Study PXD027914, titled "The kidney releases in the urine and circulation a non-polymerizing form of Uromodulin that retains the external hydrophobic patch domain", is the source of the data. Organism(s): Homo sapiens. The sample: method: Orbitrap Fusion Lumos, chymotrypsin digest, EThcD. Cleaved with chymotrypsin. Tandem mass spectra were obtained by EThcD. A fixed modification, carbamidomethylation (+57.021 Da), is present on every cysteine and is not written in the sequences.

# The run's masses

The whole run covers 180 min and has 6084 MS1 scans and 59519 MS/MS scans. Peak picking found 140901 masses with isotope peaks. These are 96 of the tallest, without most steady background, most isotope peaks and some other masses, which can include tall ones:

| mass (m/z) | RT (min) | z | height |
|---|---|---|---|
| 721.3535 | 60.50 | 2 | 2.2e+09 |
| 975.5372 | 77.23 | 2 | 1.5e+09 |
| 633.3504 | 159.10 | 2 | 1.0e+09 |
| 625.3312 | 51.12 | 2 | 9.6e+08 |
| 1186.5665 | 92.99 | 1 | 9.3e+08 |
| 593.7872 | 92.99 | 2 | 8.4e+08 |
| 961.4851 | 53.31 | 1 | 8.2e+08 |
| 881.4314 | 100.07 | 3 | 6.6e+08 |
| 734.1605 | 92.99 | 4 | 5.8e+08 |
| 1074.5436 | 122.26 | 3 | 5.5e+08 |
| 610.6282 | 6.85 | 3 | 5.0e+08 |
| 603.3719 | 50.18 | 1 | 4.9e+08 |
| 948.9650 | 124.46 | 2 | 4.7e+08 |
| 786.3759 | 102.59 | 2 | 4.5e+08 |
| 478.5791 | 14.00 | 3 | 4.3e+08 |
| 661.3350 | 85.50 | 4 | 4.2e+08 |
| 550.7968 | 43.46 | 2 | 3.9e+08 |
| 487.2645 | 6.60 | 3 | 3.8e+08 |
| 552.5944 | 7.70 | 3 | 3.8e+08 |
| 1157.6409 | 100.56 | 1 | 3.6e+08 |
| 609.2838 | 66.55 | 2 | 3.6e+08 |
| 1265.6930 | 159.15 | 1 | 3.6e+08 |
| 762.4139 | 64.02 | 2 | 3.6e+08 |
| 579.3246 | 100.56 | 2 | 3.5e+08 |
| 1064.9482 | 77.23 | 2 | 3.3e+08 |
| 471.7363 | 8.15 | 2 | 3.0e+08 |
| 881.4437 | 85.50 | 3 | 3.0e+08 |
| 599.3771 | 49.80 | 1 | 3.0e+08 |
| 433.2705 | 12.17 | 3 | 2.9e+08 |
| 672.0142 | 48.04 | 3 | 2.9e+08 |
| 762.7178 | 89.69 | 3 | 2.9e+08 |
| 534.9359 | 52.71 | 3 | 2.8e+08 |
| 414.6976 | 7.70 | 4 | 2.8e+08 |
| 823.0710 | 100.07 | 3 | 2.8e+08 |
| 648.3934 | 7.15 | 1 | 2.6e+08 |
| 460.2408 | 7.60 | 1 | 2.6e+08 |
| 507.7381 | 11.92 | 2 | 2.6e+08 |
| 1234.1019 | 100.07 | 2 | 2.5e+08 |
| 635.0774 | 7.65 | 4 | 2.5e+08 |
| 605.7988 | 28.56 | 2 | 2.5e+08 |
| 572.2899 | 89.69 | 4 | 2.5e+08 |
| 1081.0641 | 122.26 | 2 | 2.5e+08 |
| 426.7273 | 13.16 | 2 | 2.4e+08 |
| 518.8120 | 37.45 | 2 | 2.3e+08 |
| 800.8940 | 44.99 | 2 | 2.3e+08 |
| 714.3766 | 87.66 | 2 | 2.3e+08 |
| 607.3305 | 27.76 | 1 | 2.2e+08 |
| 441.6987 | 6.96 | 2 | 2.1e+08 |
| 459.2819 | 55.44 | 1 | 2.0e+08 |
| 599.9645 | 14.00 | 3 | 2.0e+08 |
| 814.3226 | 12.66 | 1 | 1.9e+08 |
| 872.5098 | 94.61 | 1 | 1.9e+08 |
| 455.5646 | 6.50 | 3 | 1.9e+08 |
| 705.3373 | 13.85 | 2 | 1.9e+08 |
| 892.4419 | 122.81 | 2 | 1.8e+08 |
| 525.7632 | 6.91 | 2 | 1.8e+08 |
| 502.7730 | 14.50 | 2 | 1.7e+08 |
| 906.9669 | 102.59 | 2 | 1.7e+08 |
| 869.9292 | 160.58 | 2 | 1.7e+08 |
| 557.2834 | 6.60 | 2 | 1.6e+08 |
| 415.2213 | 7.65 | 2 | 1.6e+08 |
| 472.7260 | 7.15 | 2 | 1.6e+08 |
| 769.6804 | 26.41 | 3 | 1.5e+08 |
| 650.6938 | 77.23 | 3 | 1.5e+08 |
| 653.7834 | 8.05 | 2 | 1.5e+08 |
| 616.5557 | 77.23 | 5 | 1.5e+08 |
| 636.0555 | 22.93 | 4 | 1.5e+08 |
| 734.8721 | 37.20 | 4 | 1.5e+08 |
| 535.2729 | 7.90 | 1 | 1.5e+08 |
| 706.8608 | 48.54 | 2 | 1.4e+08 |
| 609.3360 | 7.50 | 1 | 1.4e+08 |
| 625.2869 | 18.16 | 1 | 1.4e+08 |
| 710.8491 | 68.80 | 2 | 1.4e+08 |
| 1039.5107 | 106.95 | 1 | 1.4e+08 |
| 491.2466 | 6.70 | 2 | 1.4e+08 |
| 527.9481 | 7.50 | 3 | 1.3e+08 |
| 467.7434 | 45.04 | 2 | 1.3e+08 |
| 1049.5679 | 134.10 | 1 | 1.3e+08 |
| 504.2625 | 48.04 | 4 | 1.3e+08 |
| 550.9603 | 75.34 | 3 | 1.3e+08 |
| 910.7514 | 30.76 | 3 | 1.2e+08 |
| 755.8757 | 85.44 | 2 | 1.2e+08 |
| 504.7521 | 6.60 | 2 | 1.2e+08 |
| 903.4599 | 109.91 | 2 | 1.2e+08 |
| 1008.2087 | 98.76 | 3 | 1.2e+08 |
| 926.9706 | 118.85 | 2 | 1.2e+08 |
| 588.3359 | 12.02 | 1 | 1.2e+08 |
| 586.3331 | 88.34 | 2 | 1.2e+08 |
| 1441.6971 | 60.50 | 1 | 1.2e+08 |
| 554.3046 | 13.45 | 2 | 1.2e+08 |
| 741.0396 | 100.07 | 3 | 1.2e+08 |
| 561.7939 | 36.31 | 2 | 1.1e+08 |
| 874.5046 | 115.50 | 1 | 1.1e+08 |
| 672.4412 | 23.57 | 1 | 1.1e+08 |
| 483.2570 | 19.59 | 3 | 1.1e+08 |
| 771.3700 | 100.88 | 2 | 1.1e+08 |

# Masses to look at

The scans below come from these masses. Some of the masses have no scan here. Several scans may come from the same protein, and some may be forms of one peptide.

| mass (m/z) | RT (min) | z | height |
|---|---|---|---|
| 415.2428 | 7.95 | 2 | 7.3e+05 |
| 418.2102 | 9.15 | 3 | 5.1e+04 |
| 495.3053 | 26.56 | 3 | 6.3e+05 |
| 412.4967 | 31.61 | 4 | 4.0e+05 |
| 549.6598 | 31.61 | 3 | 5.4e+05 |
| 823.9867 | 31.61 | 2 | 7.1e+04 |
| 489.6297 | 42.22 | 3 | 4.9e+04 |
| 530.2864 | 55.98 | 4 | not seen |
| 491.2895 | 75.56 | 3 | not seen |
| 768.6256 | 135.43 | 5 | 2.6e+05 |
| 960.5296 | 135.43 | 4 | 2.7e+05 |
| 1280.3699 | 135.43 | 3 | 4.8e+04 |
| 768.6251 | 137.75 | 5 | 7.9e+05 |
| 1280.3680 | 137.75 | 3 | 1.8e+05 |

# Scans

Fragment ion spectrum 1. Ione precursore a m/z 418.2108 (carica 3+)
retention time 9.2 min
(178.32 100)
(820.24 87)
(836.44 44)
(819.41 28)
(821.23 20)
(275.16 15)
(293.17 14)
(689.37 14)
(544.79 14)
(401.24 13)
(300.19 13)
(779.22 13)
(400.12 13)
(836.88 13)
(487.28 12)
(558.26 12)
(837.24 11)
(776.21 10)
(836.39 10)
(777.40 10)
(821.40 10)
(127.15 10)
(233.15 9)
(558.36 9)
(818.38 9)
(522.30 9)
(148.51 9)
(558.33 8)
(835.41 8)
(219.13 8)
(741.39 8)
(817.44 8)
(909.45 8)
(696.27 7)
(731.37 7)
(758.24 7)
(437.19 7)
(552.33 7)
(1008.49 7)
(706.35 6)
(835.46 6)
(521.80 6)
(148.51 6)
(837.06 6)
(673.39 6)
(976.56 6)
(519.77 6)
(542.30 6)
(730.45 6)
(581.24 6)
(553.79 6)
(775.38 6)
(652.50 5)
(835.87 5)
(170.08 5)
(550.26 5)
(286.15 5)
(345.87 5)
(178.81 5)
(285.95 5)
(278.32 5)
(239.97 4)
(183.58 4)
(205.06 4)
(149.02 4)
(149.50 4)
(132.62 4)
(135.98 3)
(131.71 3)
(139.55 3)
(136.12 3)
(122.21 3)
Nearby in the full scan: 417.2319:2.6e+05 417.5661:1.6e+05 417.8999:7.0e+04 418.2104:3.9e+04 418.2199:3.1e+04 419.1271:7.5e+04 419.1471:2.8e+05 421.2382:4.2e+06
Match: VEAIKDSGRDY
Assignment confidence: high, 90%
Other candidates: -
Ion assignments:
* 544.79 = c(10)++
* 487.28 = c(9)++
* 558.36 = c(5)
* 817.44 = c(8)
* 696.27 = z(6)
* 437.19 = z(3)
* 1008.49 = z(9)
* 673.39 = c(6)
* 581.24 = z(5)

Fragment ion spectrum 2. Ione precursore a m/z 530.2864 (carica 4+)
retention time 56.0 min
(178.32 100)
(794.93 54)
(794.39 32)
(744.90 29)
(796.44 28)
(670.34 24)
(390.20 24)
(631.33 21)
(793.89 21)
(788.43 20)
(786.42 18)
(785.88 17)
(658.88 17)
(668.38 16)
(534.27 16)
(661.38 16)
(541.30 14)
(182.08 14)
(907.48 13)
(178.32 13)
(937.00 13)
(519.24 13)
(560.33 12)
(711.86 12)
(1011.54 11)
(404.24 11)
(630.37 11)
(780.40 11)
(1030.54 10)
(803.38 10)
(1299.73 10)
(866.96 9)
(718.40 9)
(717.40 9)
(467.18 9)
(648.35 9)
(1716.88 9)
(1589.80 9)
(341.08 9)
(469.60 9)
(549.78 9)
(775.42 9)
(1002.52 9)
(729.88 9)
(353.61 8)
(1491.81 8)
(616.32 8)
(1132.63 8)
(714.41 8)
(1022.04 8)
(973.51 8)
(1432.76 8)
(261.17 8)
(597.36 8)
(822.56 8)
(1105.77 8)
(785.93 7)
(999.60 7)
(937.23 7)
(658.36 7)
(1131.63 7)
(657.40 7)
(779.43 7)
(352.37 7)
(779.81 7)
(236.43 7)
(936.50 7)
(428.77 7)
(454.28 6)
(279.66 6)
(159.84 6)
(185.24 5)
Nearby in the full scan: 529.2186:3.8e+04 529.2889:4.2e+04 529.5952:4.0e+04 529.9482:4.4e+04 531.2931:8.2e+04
Match: VMRVGTGGIVGSKGDGIPDRF
Assignment confidence: very high, 99%
Other candidates: -
Ion assignments:
* 744.90 = c(16)++
* 631.33 = z(5)
* 658.88 = c(14)++
* 534.27 = y(4)
* 661.38 = c(6)
* 907.48 = c(19)++
* 937.00 = z(19)++ isotope
* 560.33 = c(5)
* 404.24 = c(3)
* 630.37 = c(13)++
* 780.40 = z(16)++
* 803.38 = z(7)
* 1299.73 = b(14)
* 718.40 = c(7)
* 717.40 = c(7)-H
* 775.42 = c(8)
* 729.88 = z(15)++
* 616.32 = z(12)++
* 1132.63 = c(12) isotope
* 1131.63 = c(12)
* 936.50 = z(19)++

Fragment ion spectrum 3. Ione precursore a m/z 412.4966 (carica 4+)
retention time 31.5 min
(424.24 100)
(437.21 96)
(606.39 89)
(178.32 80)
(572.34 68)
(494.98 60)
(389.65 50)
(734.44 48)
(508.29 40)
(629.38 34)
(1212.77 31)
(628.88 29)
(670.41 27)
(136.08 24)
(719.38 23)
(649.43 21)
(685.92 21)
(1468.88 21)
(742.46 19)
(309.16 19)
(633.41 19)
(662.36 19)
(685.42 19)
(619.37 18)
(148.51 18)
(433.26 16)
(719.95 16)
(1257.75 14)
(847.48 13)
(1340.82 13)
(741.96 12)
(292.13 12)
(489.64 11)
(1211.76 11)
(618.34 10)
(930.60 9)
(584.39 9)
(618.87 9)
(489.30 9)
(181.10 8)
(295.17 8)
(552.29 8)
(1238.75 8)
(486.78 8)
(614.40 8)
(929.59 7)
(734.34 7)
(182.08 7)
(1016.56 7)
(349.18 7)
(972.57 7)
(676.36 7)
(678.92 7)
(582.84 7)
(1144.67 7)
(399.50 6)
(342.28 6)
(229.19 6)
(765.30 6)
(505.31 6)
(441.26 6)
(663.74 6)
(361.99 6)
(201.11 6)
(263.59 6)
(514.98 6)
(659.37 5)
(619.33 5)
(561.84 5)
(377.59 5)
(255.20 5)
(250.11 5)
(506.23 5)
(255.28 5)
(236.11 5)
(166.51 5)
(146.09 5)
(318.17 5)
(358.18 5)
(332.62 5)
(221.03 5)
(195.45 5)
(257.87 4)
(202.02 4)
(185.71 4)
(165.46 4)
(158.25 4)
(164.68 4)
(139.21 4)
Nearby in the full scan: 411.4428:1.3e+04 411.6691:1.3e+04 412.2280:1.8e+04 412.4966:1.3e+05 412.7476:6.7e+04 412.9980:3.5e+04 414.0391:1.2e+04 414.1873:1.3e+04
Match: YQQKPGKAPKLLIY
Assignment confidence: very high, 99%
Other candidates: -
Ion assignments:
* 424.24 = c(7)++
* 437.21 = c(3)
* 606.39 = z(11)++
* 572.34 = c(10)++
* 494.98 = c(13)+++
* 734.44 = z(13)++
* 508.29 = c(9)++
* 629.38 = c(11)++ isotope
* 1212.77 = z(11)+H
* 628.88 = c(11)++
* 670.41 = z(12)++
* 136.08 = Y immonium
* 719.38 = c(6)
* 649.43 = y(5)
* 685.92 = c(12)++ isotope
* 1468.88 = z(13)+H
* 742.46 = c(13)++ isotope
* 309.16 = c(2)
* 633.41 = z(5)
* 662.36 = c(5)
* 685.42 = c(12)++
* 847.48 = c(7)
* 1340.82 = z(12)+H
* 741.96 = c(13)++
* 292.13 = b(2)
* 489.64 = b(13)+++ isotope
* 1211.76 = z(11)
* 930.60 = z(8)+H
* 489.30 = b(13)+++
* 181.10 = c(1)
* 295.17 = y(2)
* 614.40 = y(11)++
* 929.59 = z(8)
* 182.08 = y(1)
* 505.31 = z(4)

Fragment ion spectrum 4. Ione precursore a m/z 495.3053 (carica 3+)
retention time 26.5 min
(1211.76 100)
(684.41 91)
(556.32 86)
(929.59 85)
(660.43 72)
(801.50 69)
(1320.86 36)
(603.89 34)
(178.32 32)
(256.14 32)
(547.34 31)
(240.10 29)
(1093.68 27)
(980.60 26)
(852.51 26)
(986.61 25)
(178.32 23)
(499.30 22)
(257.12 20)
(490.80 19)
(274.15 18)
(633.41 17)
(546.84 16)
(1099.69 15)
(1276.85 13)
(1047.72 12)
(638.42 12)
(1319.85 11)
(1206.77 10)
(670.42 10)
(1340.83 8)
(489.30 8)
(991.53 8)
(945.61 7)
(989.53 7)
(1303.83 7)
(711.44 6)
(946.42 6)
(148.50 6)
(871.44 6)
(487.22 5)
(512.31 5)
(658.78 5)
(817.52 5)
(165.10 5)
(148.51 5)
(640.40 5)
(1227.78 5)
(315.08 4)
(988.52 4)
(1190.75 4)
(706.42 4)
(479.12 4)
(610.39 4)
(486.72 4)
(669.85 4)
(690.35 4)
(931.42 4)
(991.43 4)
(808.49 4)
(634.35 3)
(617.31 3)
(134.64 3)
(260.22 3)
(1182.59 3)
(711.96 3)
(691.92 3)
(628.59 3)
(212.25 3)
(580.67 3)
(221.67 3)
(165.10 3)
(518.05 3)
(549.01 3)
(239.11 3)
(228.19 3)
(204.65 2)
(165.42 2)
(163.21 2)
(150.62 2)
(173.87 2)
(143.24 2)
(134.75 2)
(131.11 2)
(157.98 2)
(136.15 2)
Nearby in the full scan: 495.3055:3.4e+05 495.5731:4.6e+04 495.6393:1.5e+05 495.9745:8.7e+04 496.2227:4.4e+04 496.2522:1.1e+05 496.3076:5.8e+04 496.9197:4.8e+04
Against scan 3, this peptide measures about 163.06 Da lighter. Recurring here: that scan's z(5), z(8), z(11) and z(12)++. Moved by the same mass, divided by the ion's charge: scan 3's c(3) to 274.15 (c(2) here), c(5) to 499.30 (c(4) here), c(6) to 556.32 (c(5) here), c(7) to 684.41 (c(6) here), c(10)++ to 490.80 (c(9)++ here).
Match: QQKPGKAPKLLIY
Assignment confidence: very high, 99%
Other candidates: -
Ion assignments:
* 1211.76 = z(11)
* 684.41 = c(6)
* 556.32 = c(5)
* 929.59 = z(8)
* 660.43 = c(12)++
* 801.50 = z(7)
* 603.89 = c(11)++
* 547.34 = c(10)++
* 240.10 = b(2)-NH3
* 1093.68 = c(10)
* 980.60 = c(9)
* 852.51 = c(8)
* 986.61 = z(9)
* 499.30 = c(4)
* 257.12 = b(2)
* 490.80 = c(9)++
* 274.15 = c(2)
* 633.41 = z(5)
* 1099.69 = y(10)
* 1319.85 = c(12)
* 1206.77 = c(11)
* 670.42 = z(12)++
* 1340.83 = z(12)+H
* 489.30 = parent-H2O+++
* 945.61 = y(8)
* 817.52 = y(7)
* 1227.78 = y(11)
* 239.11 = b(2)-H2O

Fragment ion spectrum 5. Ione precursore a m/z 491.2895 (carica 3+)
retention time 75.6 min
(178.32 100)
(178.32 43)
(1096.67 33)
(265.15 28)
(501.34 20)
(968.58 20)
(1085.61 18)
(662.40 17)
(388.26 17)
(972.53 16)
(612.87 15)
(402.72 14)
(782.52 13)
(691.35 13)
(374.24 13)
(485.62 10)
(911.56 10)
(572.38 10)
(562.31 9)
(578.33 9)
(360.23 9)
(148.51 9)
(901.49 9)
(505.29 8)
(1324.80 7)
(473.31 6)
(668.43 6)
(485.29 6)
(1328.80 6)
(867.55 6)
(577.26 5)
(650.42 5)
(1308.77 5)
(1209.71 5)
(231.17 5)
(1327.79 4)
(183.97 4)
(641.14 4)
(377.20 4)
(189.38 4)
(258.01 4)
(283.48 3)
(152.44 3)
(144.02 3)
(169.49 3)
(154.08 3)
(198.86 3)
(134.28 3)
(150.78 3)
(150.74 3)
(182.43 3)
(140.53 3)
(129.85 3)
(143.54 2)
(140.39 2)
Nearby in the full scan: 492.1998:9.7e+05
Match: ELKLAIPEGKQVF
Assignment confidence: very high, 99%
Other candidates: -
Ion assignments:
* 1096.67 = c(10)
* 265.15 = y(2)
* 501.34 = c(4)
* 968.58 = c(9)
* 1085.61 = z(10)
* 662.40 = c(12)++
* 388.26 = c(3)
* 972.53 = z(9)
* 612.87 = c(11)++
* 402.72 = y(7)++
* 782.52 = c(7)
* 691.35 = z(6)
* 374.24 = b(7)-H2O++
* 485.62 = parent-H2O+++ isotope
* 911.56 = c(8)
* 572.38 = c(5)
* 562.31 = z(5)
* 578.33 = y(5)
* 901.49 = z(8)
* 505.29 = z(4)
* 1324.80 = y(12)-H2O
* 668.43 = b(6)
* 485.29 = parent-H2O+++
* 1328.80 = z(12)+H isotope
* 650.42 = b(6)-H2O
* 1327.79 = z(12)+H
* 377.20 = z(3)

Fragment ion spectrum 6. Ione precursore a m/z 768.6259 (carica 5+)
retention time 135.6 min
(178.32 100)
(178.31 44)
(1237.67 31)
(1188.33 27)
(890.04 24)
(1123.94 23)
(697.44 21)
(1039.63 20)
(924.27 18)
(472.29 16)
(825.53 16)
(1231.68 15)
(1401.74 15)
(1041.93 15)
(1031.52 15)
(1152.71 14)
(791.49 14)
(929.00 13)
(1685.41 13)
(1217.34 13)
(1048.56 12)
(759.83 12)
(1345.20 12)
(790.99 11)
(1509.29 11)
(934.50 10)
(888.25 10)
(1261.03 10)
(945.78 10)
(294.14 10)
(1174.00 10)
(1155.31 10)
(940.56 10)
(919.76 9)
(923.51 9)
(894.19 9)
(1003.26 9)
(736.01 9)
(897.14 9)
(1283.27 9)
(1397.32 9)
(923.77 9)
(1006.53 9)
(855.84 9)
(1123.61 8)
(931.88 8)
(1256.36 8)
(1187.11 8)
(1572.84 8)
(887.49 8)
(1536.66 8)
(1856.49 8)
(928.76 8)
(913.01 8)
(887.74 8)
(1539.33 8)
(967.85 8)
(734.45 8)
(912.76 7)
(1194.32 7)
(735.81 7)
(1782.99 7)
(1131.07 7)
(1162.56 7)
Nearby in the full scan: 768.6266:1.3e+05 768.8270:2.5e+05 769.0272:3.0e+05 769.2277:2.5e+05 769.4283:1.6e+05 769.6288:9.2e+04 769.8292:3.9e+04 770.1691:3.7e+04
Match: IFPPKPKDVLTITLTPKVTCVVVDISKDDPEVQF
Assignment confidence: high, 90%
Other candidates: -
Ion assignments:
* 1188.33 = c(32)+++
* 890.04 = c(16)++
* 1123.94 = z(30)+++ isotope
* 697.44 = c(6)
* 1039.63 = c(9)
* 472.29 = c(4)
* 825.53 = c(7)
* 1031.52 = z(18)++
* 1152.71 = c(10)
* 791.49 = c(14)++ isotope
* 1048.56 = z(28)+++
* 790.99 = c(14)++
* 934.50 = z(25)+++
* 294.14 = y(2)
* 1155.31 = c(31)+++
* 940.56 = c(8)
* 1003.26 = c(27)+++
* 1123.61 = z(30)+++
* 1187.11 = z(21)++
* 734.45 = c(13)++
* 1162.56 = z(10)+H

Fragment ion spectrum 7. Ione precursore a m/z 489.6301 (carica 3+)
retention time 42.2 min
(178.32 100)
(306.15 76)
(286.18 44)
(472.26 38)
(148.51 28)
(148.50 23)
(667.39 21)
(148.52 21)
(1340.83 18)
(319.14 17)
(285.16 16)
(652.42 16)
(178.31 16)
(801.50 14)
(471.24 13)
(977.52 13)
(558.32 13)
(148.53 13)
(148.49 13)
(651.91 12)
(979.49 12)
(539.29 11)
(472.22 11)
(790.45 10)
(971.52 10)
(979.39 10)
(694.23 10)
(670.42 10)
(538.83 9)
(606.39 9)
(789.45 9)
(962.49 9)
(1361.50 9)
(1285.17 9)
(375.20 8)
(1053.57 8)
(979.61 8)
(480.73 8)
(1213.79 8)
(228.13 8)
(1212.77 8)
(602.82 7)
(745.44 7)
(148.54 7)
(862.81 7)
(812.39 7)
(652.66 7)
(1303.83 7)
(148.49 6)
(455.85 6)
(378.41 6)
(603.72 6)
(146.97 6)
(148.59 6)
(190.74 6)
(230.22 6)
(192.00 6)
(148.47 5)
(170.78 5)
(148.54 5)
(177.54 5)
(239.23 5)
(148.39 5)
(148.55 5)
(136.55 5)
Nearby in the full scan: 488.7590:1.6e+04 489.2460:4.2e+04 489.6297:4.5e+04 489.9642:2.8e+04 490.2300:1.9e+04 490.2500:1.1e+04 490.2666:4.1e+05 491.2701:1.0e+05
Against scan 4, this peptide measures about 17.03 Da lighter. The peaks in common include that scan's z(7) and z(12)++. Shifted by that mass, divided by the ion's charge: that scan's c(5) to 539.29, c(6) to 667.39, c(10)++ to 538.83, c(12)++ to 651.91.
Match: (-17.03)-QQKPGKAPKLLIY
Assignment confidence: high, 90%
Other candidates: -
Ion assignments:
* 667.39 = c(6)
* 1340.83 = z(12)+H
* 652.42 = c(12)++ isotope
* 801.50 = z(7)
* 651.91 = c(12)++
* 539.29 = c(5)
* 670.42 = z(12)++
* 538.83 = c(10)++
* 606.39 = z(11)++
* 1212.77 = z(11)+H

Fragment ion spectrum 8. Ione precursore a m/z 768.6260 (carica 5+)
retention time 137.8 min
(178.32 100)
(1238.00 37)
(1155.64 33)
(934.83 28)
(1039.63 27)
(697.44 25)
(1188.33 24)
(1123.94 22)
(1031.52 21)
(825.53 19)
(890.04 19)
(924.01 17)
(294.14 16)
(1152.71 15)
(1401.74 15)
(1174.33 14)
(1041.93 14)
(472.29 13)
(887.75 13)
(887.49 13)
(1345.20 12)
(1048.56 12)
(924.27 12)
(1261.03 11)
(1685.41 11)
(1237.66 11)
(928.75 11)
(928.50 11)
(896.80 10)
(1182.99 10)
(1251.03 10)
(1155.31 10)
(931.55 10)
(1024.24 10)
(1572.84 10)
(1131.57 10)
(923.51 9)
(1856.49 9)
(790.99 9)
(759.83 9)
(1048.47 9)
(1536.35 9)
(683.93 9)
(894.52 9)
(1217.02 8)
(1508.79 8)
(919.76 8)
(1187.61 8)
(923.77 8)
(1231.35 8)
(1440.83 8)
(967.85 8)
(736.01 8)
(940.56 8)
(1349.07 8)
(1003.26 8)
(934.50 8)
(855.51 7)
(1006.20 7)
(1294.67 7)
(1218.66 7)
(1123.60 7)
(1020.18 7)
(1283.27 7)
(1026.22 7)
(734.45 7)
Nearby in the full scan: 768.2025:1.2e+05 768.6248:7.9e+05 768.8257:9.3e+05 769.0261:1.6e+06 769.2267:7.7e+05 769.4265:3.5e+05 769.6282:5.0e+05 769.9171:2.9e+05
Same precursor as scan 6, but 2 min later. Shared peaks include scan 6's c(27)+++, c(31)+++, c(32)+++, y(2), z(18)++, z(25)+++, z(28)+++ and z(30)+++.
Match: IFPPKPKDVLTITLTPKVTCVVVDISKDDPEVQF
Assignment confidence: high, 90%
Other candidates: -
Ion assignments:
* 1155.64 = c(31)+++ isotope
* 1039.63 = c(9)
* 697.44 = c(6)
* 1188.33 = c(32)+++
* 1123.94 = z(30)+++ isotope
* 1031.52 = z(18)++
* 825.53 = c(7)
* 890.04 = c(16)++
* 294.14 = y(2)
* 1152.71 = c(10)
* 472.29 = c(4)
* 1048.56 = z(28)+++
* 896.80 = z(24)+++
* 1155.31 = c(31)+++
* 931.55 = c(25)+++
* 790.99 = c(14)++
* 1048.47 = z(9)
* 683.93 = c(12)++
* 940.56 = c(8)
* 1003.26 = c(27)+++
* 934.50 = z(25)+++
* 855.51 = c(23)+++
* 1123.60 = z(30)+++
* 734.45 = c(13)++

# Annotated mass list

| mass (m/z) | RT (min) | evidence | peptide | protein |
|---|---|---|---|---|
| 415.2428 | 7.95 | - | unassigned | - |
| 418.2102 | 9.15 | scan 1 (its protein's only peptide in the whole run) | VEAIKDSGRDY | APOA1 of Bos taurus, a contaminant (rests on one peptide) |
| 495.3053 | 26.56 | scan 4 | QQKPGKAPKLLIY | IGKV1-39 (or a close relative) |
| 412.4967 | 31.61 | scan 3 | YQQKPGKAPKLLIY | IGKV1-39 (or a close relative) |
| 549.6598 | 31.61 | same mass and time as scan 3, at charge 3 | YQQKPGKAPKLLIY | IGKV1-39 (or a close relative) |
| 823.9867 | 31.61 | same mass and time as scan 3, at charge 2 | YQQKPGKAPKLLIY | IGKV1-39 (or a close relative) |
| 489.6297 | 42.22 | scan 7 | (-17.03)-QQKPGKAPKLLIY | IGKV1-39 (or a close relative) |
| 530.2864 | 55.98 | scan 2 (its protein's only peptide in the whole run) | VMRVGTGGIVGSKGDGIPDRF | IGLV9-49 (rests on one peptide) |
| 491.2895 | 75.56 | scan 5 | ELKLAIPEGKQVF | APOB |
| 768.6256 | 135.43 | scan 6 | IFPPKPKDVLTITLTPKVTCVVVDISKDDPEVQF | - |
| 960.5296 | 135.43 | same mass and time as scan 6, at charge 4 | IFPPKPKDVLTITLTPKVTCVVVDISKDDPEVQF | - |
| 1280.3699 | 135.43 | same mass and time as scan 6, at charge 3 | IFPPKPKDVLTITLTPKVTCVVVDISKDDPEVQF | - |
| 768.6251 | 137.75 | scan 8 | IFPPKPKDVLTITLTPKVTCVVVDISKDDPEVQF | - |
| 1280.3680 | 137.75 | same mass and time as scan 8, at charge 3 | IFPPKPKDVLTITLTPKVTCVVVDISKDDPEVQF | - |

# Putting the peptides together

- Scans 3, 4 and 7: 2 peptides of Immunoglobulin kappa variable 1-39 (IGKV1-39, P01597). These scans cover residues 58-71 of its 117 residues. Each could also come from a close relative.